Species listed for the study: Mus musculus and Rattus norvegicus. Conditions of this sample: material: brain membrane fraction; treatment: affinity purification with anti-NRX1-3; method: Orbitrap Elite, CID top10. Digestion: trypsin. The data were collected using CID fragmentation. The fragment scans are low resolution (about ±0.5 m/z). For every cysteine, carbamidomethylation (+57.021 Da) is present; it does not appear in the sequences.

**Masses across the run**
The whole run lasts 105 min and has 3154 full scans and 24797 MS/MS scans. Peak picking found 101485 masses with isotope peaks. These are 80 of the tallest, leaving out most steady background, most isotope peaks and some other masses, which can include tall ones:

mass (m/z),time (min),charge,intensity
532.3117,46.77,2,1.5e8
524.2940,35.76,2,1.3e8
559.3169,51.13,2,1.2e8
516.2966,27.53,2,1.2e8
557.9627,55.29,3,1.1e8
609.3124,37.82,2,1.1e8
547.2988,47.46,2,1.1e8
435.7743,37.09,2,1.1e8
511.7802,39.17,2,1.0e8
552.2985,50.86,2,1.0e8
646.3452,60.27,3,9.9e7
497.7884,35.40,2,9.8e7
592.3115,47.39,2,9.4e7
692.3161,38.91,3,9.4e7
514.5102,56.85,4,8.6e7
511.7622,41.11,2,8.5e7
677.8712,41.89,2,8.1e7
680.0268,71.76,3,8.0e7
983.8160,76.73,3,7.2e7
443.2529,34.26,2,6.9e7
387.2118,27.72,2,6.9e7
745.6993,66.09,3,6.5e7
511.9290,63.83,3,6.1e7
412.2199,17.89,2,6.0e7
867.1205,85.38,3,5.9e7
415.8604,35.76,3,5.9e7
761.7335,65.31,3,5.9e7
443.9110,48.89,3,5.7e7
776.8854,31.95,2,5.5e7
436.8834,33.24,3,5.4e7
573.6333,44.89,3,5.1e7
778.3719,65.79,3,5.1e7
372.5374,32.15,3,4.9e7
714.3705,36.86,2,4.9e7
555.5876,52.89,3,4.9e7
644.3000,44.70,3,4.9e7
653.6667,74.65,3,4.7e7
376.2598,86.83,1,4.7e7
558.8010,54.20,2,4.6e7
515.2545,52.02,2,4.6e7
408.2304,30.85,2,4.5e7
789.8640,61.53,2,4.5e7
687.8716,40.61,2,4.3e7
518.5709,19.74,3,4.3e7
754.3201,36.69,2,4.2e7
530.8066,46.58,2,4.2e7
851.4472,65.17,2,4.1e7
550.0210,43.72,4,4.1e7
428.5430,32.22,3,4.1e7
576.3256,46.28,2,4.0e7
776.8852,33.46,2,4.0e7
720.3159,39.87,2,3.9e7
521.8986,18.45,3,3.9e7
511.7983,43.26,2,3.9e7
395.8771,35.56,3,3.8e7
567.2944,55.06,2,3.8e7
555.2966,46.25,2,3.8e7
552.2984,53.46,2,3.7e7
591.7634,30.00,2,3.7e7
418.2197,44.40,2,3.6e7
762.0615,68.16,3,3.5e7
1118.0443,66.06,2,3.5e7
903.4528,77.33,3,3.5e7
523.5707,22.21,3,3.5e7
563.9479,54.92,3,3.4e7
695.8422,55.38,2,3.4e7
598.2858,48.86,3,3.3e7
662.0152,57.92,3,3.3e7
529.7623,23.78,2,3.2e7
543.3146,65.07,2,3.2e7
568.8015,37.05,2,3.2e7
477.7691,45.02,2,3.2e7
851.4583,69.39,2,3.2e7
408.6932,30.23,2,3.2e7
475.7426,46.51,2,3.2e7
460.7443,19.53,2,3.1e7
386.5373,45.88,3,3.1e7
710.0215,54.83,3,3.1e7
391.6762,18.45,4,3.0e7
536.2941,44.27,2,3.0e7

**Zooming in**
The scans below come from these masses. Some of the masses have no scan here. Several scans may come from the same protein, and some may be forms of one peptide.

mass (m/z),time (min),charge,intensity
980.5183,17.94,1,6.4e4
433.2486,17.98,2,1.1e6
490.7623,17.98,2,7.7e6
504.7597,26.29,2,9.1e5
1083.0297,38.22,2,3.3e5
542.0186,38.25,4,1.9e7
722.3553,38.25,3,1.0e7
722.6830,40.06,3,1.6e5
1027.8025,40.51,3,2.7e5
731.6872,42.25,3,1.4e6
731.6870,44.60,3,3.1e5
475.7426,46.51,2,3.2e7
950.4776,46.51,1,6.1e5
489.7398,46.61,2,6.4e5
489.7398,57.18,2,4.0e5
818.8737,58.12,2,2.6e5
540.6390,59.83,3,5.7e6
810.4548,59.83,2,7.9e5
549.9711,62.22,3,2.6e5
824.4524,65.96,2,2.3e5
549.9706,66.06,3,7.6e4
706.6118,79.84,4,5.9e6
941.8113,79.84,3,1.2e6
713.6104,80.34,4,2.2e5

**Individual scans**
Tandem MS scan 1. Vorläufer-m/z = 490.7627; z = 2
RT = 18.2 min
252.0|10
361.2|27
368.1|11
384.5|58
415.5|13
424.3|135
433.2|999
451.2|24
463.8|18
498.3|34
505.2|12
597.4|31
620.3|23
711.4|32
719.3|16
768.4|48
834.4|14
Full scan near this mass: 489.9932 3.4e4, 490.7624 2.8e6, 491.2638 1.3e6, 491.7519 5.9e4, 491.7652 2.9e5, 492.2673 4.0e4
Proposed sequence: DPGNVHTLK
Assignment confidence: 0.99
From: Neurexin-2 (Nrxn2, E9Q7X7)
Identified fragments: {"361.2": "y3", "424.3": "y8-H2O++", "433.2": "y8++", "498.3": "y4", "597.4": "y5", "620.3": "b6", "711.4": "y6", "768.4": "y7", "834.4": "b8"}

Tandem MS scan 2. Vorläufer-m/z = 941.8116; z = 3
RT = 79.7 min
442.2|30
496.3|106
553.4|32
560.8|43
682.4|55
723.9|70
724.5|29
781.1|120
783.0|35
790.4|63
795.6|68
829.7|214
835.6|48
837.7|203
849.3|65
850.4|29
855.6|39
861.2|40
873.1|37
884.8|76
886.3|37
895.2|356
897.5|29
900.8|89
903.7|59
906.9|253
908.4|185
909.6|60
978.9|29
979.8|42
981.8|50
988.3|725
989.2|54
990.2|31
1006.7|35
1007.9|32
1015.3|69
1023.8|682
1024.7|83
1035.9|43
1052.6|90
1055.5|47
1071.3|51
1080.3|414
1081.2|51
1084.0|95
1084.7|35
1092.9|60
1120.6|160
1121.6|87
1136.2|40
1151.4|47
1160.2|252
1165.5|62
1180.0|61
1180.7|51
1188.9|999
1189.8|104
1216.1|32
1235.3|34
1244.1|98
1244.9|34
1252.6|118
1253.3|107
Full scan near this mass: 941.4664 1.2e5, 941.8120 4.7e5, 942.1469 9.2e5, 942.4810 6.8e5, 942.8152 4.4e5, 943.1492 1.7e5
Proposed sequence: DGFQGCLASVDLNGRLPDLIADALHR
Assignment confidence: 0.99
From: Neurexin-2 (Nrxn2, E9Q7X7)
Identified fragments: {"496.3": "y4", "682.4": "y6", "723.9": "y13++", "781.1": "y14++", "837.7": "y15++", "849.3": "b8", "850.4": "b8 iso1", "895.2": "y16++", "900.8": "b17++", "908.4": "y8 or a9", "988.3": "y18++", "1023.8": "y19++ or y9", "1080.3": "y20++", "1120.6": "y10", "1121.6": "y10 iso1", "1160.2": "y21++", "1188.9": "y22++", "1244.1": "y23-NH3++ or y23-H2O++", "1252.6": "y23++"}

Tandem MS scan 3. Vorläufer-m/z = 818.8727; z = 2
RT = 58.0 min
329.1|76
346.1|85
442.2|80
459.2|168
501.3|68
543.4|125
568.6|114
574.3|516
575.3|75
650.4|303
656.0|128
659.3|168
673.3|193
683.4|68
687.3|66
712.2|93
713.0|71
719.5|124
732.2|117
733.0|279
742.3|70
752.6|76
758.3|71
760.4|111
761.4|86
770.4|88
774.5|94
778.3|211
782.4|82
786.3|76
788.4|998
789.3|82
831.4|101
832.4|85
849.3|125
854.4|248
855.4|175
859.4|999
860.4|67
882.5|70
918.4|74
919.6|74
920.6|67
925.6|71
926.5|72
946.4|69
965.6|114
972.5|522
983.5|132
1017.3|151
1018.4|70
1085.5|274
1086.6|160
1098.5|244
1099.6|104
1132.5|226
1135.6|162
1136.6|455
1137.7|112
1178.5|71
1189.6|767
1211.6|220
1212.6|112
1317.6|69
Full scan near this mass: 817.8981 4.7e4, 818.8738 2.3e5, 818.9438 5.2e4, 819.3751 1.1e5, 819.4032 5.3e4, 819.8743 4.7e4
Proposed sequence: DGFQGCLAS[Formyl]VDLNGR
Assignment confidence: 0.90
From: Neurexin-2 (Nrxn2, E9Q7X7) (or a close relative)
Identified fragments: {"329.1": "y3-NH3", "346.1": "y3", "442.2": "y4-NH3", "459.2": "y4", "574.3": "y5", "575.3": "y5 iso1", "650.4": "y12-H2O++", "659.3": "y12++", "673.3": "y6", "733.0": "y13++", "760.4": "b7-H2O", "770.4": "y7-H2O", "778.3": "b7", "788.4": "y7", "789.3": "y7 iso1", "831.4": "b8-H2O", "849.3": "b8", "859.4": "y8", "860.4": "y8 iso1", "946.4": "b9-H2O", "972.5": "y9", "1132.5": "y10", "1178.5": "b11", "1189.6": "y11", "1317.6": "y12"}

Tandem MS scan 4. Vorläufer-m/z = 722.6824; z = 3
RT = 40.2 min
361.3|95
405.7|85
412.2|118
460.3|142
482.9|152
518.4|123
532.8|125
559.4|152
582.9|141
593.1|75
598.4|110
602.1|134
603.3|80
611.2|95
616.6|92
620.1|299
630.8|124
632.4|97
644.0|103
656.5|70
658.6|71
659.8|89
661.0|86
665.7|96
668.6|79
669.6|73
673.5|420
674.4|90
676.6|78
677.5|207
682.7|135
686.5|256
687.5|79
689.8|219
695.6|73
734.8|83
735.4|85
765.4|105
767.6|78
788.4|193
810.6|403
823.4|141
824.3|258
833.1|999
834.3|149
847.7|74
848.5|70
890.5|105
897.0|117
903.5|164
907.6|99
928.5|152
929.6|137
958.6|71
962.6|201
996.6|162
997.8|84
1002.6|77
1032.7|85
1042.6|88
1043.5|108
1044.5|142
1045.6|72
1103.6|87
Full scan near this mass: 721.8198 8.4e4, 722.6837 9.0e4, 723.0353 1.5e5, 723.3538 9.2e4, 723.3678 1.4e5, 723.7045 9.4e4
Proposed sequence: GNSDKPVN[Deamidated]DNQWHNVVVSR
Assignment confidence: 0.80
Could also be: GNSDKPVNDN[Deamidated]QWHNVVVSR - 0.15
From: Neurexin-2 (Nrxn2, E9Q7X7)
Identified fragments (best match): {"361.3": "y3", "460.3": "y4", "559.4": "y5", "620.1": "y10++", "673.5": "y6", "674.4": "y6 iso1", "677.5": "y11++", "810.6": "y7", "833.1": "y14++", "897.0": "y15++", "903.5": "b16++", "928.5": "b9", "996.6": "y8", "997.8": "y8 iso1"}

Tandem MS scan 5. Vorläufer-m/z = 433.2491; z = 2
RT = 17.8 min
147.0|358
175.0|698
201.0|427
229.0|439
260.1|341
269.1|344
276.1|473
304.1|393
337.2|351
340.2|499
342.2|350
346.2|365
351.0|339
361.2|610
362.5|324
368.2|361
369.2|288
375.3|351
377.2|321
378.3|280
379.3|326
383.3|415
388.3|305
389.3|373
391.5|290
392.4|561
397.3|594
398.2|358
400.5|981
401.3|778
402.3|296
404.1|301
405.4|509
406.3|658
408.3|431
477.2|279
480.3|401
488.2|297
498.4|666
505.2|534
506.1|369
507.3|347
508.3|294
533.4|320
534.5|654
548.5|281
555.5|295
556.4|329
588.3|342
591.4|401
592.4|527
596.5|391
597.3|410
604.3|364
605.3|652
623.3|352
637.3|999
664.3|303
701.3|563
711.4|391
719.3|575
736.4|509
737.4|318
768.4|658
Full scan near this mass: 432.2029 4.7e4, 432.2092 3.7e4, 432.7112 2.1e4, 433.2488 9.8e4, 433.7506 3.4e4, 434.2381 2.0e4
Compared with scan 1, the neutral mass is about 115.03 Da lighter. The two peak together, so the shorter may have broken off the longer in the ion source. Shared peaks include that scan's y3, y4, y5, y6 and y7. Shifted by that mass: that scan's b6 to 505.2 (b5 here), b8 to 719.3 (b7 here).
Proposed sequence: PGNVHTLK
Assignment confidence: 0.99
From: Neurexin-2 (Nrxn2, E9Q7X7)
Identified fragments: {"147.0": "y1", "260.1": "y2", "269.1": "b3", "361.2": "y3", "368.2": "b4", "477.2": "a5", "488.2": "b5-NH3", "498.4": "y4", "505.2": "b5", "597.3": "y5", "711.4": "y6", "719.3": "b7", "768.4": "y7"}

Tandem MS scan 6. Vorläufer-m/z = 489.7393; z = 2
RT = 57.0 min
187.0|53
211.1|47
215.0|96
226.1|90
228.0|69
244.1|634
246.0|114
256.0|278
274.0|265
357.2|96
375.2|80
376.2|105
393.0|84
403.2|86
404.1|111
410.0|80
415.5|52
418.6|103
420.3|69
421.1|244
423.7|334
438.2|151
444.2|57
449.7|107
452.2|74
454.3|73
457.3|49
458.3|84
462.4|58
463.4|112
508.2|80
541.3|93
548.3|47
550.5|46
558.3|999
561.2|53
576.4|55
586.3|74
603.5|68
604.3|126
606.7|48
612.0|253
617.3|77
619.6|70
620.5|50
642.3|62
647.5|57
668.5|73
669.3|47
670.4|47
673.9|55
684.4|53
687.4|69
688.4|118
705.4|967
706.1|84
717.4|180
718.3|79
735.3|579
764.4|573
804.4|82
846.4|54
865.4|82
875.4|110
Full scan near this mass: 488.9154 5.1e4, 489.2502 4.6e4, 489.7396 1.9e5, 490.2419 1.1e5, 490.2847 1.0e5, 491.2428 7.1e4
Proposed sequence: [Formyl]-NMFSNLPK
Assignment confidence: 0.85
From: Neurexin-2 (Nrxn2, E9Q7X7)
Identified fragments: {"226.1": "y2-H2O", "244.1": "y2", "246.0": "a2", "256.0": "b2-H2O", "274.0": "b2", "357.2": "y3", "403.2": "b3-H2O", "404.1": "b3-NH3", "421.1": "b3", "454.3": "y4-NH3", "508.2": "b4", "541.3": "y5-NH3", "558.3": "y5", "604.3": "b5-H2O", "687.4": "y6-H2O", "688.4": "y6-NH3", "705.4": "y6", "717.4": "b6-H2O", "735.3": "b6"}

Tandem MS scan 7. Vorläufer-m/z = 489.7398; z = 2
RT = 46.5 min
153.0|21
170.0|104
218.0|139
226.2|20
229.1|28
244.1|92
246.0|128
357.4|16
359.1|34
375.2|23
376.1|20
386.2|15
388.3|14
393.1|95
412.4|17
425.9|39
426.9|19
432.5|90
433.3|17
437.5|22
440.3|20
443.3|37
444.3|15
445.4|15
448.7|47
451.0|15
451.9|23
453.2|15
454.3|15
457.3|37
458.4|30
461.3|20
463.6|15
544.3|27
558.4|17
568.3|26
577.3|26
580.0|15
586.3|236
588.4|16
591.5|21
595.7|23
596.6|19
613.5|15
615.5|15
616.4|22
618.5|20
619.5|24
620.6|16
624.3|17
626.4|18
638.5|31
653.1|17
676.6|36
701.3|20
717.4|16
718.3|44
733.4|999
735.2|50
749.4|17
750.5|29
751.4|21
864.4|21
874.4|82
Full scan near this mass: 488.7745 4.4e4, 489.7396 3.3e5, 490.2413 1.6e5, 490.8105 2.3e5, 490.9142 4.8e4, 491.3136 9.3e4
Proposed sequence: NMFS[Formyl]NLPK
Assignment confidence: 0.90
From: Neurexin-2 (Nrxn2, E9Q7X7)
Identified fragments: {"218.0": "a2", "226.2": "y2-H2O", "229.1": "b2-NH3", "244.1": "y2", "246.0": "b2", "375.2": "b3-H2O", "393.1": "b3", "432.5": "y7++", "568.3": "y5-H2O", "586.3": "y5", "718.3": "b6-NH3", "733.4": "y6", "735.2": "b6", "864.4": "y7"}

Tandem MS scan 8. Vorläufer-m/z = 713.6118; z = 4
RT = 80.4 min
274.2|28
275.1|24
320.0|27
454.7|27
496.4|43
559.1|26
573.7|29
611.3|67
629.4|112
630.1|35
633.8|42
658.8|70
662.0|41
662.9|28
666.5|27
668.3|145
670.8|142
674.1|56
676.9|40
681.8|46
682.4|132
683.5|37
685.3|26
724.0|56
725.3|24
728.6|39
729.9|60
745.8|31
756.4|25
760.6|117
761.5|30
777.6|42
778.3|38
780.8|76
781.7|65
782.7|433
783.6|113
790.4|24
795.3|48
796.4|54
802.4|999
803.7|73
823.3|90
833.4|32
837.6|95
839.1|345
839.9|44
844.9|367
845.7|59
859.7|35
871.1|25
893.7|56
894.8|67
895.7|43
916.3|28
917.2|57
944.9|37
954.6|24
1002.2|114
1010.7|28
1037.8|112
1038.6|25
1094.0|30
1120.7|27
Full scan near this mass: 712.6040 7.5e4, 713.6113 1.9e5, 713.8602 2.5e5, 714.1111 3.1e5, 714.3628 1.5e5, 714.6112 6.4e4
Compared with scan 2, the neutral mass is about 28.01 Da heavier. Shared peaks include scan 2's y4, y6, y10 and y15++. Moved by the same mass, divided by the ion's charge: that scan's y18++ to 1002.2.
Proposed sequence: DGFQGCLAS[Formyl]VDLNGRLPDLIADALHR
Assignment confidence: 0.85
From: Neurexin-2 (Nrxn2, E9Q7X7)
Identified fragments: {"320.0": "b3", "496.4": "y4", "611.3": "y5", "668.3": "y18+++", "682.4": "y6", "683.5": "y6 iso1", "778.3": "b7", "795.3": "y7", "802.4": "y22+++", "837.6": "y15++", "839.1": "y23-H2O+++ or y23-NH3+++", "844.9": "y23+++", "1002.2": "y18++", "1037.8": "y19++", "1120.7": "y10"}

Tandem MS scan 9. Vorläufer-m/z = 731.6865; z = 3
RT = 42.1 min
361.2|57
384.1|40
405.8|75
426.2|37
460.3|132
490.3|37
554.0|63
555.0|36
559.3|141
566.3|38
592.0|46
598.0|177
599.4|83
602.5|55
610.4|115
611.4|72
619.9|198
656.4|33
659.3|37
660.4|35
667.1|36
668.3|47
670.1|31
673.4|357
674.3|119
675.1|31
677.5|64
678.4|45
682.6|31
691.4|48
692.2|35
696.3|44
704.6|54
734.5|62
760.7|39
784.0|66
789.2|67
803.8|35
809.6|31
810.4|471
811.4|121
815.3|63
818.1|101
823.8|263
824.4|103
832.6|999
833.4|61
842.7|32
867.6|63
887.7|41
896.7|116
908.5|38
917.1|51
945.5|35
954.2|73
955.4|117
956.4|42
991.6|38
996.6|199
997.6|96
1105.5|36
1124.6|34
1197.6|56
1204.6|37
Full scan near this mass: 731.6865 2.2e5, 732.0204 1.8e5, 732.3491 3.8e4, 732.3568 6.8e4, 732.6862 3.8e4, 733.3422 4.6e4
Proposed sequence: [Formyl]-GNSDKPVNDNQWHNVVVSR
Assignment confidence: 0.80
Could also be: GNS[Formyl]DKPVNDNQWHNVVVSR - 0.05
From: Neurexin-2 (Nrxn2, E9Q7X7)
Identified fragments (best match): {"361.2": "y3", "384.1": "b4-H2O", "405.8": "y7++", "460.3": "y4", "559.3": "y5", "598.0": "y15+++", "599.4": "b11++", "619.9": "y10++", "656.4": "y6-NH3", "673.4": "y6", "674.3": "y6 iso1", "677.5": "y11++", "734.5": "y12++", "784.0": "y13++", "810.4": "y7", "811.4": "y7 iso1", "818.1": "b14++", "832.6": "y14++", "867.6": "b15++", "896.7": "y15++", "955.4": "b9", "956.4": "b9 iso1", "996.6": "y8", "1124.6": "y9", "1197.6": "b11"}

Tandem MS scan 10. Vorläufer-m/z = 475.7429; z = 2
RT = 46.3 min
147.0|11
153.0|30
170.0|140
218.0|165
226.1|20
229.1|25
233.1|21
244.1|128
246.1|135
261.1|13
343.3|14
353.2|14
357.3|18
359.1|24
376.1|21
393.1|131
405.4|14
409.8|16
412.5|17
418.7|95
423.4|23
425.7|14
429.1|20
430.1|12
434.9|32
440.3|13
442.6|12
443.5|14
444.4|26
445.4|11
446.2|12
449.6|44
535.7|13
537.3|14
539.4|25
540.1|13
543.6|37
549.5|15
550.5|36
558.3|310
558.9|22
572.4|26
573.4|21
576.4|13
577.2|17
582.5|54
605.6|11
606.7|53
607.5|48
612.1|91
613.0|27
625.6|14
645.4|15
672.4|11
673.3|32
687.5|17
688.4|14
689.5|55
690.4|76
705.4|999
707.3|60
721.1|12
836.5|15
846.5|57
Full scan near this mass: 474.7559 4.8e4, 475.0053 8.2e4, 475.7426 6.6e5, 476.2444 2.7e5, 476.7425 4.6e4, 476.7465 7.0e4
Compared with scan 6, the neutral mass is about 27.99 Da lighter. The peaks in common include scan 6's y2, y5 and y6. Shifted by that mass: scan 6's b2 to 246.1, b3 to 393.1, b6 to 707.3.
Proposed sequence: NMFSNLPK
Assignment confidence: 0.99
From: Neurexin-2 (Nrxn2, E9Q7X7)
Identified fragments: {"218.0": "a2", "229.1": "b2-NH3", "244.1": "y2", "246.1": "b2", "376.1": "b3-NH3", "393.1": "b3", "418.7": "y7++", "558.3": "y5", "690.4": "b6-NH3", "705.4": "y6", "707.3": "b6"}

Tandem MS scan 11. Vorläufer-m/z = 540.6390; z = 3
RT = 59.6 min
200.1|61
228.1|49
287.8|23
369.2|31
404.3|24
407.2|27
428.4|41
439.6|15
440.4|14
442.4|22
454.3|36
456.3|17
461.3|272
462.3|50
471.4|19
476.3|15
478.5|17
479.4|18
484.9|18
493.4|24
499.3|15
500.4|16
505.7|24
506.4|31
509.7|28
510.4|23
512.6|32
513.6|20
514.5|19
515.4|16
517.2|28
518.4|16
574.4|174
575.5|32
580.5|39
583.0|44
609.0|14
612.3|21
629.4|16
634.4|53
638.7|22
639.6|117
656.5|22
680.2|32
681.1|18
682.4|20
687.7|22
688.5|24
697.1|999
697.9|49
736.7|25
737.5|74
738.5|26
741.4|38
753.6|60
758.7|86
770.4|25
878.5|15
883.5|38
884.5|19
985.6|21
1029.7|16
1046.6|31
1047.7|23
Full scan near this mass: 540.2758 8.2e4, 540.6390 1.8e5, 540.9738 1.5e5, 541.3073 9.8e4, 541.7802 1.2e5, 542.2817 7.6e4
Proposed sequence: NLDLKGELYIGGLSK
Assignment confidence: 0.99
From: Neurexin-2 (Nrxn2, E9Q7X7)
Identified fragments: {"200.1": "a2", "228.1": "b2", "287.8": "y6++", "369.2": "y7++", "404.3": "y4", "442.4": "b8++", "461.3": "y5", "462.3": "y5 iso1", "574.4": "y6", "575.5": "y6 iso1", "580.5": "b10++", "583.0": "y11++", "639.6": "y12++", "697.1": "y13++", "753.6": "y14++", "770.4": "b7", "883.5": "b8", "884.5": "b8 iso1", "1046.6": "b9", "1047.7": "b9 iso1"}

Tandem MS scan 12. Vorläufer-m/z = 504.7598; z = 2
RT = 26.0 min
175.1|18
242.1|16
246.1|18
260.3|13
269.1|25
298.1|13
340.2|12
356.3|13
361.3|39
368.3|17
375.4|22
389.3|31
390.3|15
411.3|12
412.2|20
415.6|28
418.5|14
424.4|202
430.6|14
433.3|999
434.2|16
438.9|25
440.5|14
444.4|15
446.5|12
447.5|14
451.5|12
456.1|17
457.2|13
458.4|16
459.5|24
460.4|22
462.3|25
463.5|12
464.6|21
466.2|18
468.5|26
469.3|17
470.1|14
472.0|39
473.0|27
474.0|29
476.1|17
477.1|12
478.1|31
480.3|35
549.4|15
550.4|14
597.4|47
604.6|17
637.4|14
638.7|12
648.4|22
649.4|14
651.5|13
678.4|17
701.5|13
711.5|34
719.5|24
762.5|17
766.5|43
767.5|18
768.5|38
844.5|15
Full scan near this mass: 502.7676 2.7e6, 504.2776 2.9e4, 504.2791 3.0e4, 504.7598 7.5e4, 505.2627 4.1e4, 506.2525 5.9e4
Relative to scan 1, this peptide measures about 27.99 Da heavier. The peaks in common include scan 1's y3, y5, y6, y7 and y8++. Shifted by that mass: that scan's b6 to 648.4.
Proposed sequence: [Formyl]-DPGNVHTLK
Assignment confidence: 0.90
From: Neurexin-2 (Nrxn2, E9Q7X7)
Identified fragments: {"361.3": "y3", "424.4": "y8-H2O++", "433.3": "y8++", "480.3": "y4-H2O", "597.4": "y5", "648.4": "b6", "711.5": "y6", "768.5": "y7"}

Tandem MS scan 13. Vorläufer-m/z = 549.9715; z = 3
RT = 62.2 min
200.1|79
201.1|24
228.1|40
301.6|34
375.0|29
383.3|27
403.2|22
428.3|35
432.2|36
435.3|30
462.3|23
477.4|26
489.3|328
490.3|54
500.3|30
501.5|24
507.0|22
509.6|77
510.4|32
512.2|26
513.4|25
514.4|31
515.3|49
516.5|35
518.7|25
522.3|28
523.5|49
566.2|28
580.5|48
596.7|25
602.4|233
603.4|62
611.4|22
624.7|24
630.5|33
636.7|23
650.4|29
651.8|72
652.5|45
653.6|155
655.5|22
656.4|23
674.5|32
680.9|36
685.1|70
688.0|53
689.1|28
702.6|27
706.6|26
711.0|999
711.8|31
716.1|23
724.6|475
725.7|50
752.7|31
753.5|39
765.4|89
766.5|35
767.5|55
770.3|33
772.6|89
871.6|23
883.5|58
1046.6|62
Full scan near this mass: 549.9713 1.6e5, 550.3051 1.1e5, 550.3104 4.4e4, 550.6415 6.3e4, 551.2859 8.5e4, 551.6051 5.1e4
Relative to scan 11, the neutral mass is about 28.00 Da heavier. Recurring here: that scan's b2, b7, b8 and b9. Moved by the same mass, divided by the ion's charge: that scan's y4 to 432.2, y5 to 489.3, y6 to 602.4, y7++ to 383.3, y12++ to 653.6.
Proposed sequence: NLDLKGELYIGGLS[Formyl]K
Assignment confidence: 0.85
From: Neurexin-2 (Nrxn2, E9Q7X7)
Identified fragments: {"228.1": "b2", "383.3": "y7++", "432.2": "y4", "489.3": "y5", "490.3": "y5 iso1", "602.4": "y6", "603.4": "y6 iso1", "653.6": "y12++", "711.0": "y13++", "765.4": "y7", "766.5": "y7 iso1", "767.5": "y14++", "770.3": "b7", "883.5": "b8", "1046.6": "b9"}

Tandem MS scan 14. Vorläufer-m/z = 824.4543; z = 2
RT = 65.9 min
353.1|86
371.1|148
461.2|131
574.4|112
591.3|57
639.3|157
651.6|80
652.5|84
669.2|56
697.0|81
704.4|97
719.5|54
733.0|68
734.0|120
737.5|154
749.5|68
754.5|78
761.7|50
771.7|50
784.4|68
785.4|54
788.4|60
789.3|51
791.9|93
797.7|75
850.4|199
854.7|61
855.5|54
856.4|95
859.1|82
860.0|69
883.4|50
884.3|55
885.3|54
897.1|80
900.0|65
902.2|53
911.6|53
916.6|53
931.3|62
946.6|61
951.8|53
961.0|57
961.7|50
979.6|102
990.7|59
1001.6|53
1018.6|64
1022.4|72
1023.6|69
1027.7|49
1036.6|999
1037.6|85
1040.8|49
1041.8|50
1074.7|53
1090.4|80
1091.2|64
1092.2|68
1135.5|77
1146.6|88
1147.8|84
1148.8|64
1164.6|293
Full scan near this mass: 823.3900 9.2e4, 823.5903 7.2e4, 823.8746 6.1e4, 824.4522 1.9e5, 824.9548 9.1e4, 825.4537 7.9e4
Relative to scan 11, this peptide measures about 28.00 Da heavier. The peaks in common include scan 11's y5, y6, y12++ and y13++. Shifted by that mass: that scan's b8 to 911.6, b9 to 1074.7.
Proposed sequence: [Formyl]-NLDLKGELYIGGLSK
Assignment confidence: 0.85
From: Neurexin-2 (Nrxn2, E9Q7X7)
Identified fragments: {"353.1": "b3-H2O", "371.1": "b3", "461.2": "y5", "574.4": "y6", "639.3": "y12++", "697.0": "y13++", "719.5": "y7-H2O", "737.5": "y7", "850.4": "y8", "911.6": "b8", "961.7": "y9-H2O", "979.6": "y9", "1018.6": "y10-H2O", "1036.6": "y10", "1037.6": "y10 iso1", "1074.7": "b9", "1146.6": "y11-H2O", "1164.6": "y11"}

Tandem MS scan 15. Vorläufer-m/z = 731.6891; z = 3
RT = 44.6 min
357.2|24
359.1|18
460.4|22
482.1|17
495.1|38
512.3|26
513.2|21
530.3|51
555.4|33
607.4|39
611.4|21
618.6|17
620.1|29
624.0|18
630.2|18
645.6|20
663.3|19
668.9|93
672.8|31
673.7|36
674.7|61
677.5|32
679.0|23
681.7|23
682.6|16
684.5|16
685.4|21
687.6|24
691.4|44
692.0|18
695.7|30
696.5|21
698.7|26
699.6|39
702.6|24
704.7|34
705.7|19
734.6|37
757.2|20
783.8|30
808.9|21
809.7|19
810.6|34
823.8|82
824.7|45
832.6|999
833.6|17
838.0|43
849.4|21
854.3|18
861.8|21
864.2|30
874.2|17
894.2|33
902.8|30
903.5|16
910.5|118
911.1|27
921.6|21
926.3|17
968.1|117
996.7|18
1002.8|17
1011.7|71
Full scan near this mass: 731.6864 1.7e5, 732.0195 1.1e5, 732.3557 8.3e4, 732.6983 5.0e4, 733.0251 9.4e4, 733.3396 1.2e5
Proposed sequence: GNSDK[Formyl]PVNDNQWHNVVVSR
Assignment confidence: 0.85
From: Neurexin-2 (Nrxn2, E9Q7X7)
Identified fragments: {"357.2": "b4-NH3", "460.4": "y4", "512.3": "b5-H2O", "530.3": "b5", "620.1": "y10++", "677.5": "y11++", "734.6": "y12++", "810.6": "y7", "823.8": "y14-H2O++ or y14-NH3++", "832.6": "y14++", "910.5": "y15++", "968.1": "y16++", "1011.7": "y17++"}

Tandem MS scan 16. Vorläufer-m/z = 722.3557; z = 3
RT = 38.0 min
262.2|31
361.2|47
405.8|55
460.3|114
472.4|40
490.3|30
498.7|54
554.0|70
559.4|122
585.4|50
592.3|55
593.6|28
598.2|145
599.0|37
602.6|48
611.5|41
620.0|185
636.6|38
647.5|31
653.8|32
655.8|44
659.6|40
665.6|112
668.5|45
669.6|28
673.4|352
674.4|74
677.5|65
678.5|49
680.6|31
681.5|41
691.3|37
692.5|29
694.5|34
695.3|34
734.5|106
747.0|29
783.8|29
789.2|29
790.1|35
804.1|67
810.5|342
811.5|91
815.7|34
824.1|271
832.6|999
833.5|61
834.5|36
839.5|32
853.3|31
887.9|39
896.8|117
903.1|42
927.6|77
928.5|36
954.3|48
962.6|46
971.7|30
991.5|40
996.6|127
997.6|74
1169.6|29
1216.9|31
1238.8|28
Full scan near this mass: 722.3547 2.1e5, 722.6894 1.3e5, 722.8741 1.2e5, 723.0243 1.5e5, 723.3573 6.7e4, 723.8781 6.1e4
Compared with scan 15, this peptide measures about 28.00 Da lighter. Shared peaks include scan 15's y4, y7, y10++, y11++, y12++ and y14++. Shifted by that mass, divided by the ion's charge: that scan's y15++ to 896.8.
Proposed sequence: GNSDKPVNDNQWHNVVVSR
Assignment confidence: 0.99
From: Neurexin-2 (Nrxn2, E9Q7X7)
Identified fragments: {"262.2": "y2", "361.2": "y3", "405.8": "y7++", "460.3": "y4", "559.4": "y5", "585.4": "b11++", "598.2": "y15+++", "620.0": "y10++", "665.6": "y17+++", "673.4": "y6", "674.4": "y6 iso1", "677.5": "y11++", "734.5": "y12++", "747.0": "b13++", "810.5": "y7", "811.5": "y7 iso1", "832.6": "y14++", "896.8": "y15++", "903.1": "b16++", "927.6": "b9", "928.5": "b9 iso1", "996.6": "y8", "1169.6": "b11", "1238.8": "y10"}

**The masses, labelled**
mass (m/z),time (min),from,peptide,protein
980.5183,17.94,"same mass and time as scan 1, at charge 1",DPGNVHTLK,Nrxn2
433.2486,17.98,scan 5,PGNVHTLK,Nrxn2
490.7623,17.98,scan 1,DPGNVHTLK,Nrxn2
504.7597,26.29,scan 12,[Formyl]-DPGNVHTLK,Nrxn2
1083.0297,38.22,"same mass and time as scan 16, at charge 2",GNSDKPVNDNQWHNVVVSR,Nrxn2
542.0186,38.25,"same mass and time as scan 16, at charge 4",GNSDKPVNDNQWHNVVVSR,Nrxn2
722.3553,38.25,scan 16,GNSDKPVNDNQWHNVVVSR,Nrxn2
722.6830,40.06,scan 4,GNSDKPVN[Deamidated]DNQWHNVVVSR (site uncertain),Nrxn2
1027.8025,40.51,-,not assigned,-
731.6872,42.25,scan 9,[Formyl]-GNSDKPVNDNQWHNVVVSR (site uncertain),Nrxn2
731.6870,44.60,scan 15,GNSDK[Formyl]PVNDNQWHNVVVSR,Nrxn2
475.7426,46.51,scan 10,NMFSNLPK,Nrxn2
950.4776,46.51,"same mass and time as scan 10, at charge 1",NMFSNLPK,Nrxn2
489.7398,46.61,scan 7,NMFS[Formyl]NLPK,Nrxn2
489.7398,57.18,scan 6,[Formyl]-NMFSNLPK,Nrxn2
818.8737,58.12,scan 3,DGFQGCLAS[Formyl]VDLNGR,Nrxn2 (or a close relative)
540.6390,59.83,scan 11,NLDLKGELYIGGLSK,Nrxn2
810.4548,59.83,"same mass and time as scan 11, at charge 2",NLDLKGELYIGGLSK,Nrxn2
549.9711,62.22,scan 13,NLDLKGELYIGGLS[Formyl]K,Nrxn2
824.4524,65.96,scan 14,[Formyl]-NLDLKGELYIGGLSK,Nrxn2
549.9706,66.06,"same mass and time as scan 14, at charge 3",[Formyl]-NLDLKGELYIGGLSK,Nrxn2
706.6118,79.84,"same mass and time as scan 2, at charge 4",DGFQGCLASVDLNGRLPDLIADALHR,Nrxn2
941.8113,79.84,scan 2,DGFQGCLASVDLNGRLPDLIADALHR,Nrxn2
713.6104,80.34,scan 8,DGFQGCLAS[Formyl]VDLNGRLPDLIADALHR,Nrxn2

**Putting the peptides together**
- Scans 1, 2, 3, 4, 5, 6, 7, 8, 9, 10, 11, 12, 13, 14, 15 and 16: 7 peptides of Neurexin-2 (Nrxn2, E9Q7X7). These scans cover residues 990-1017, 1032-1054 and 1060-1085 of its 1710 residues. 1 of the peptides could also come from a close relative.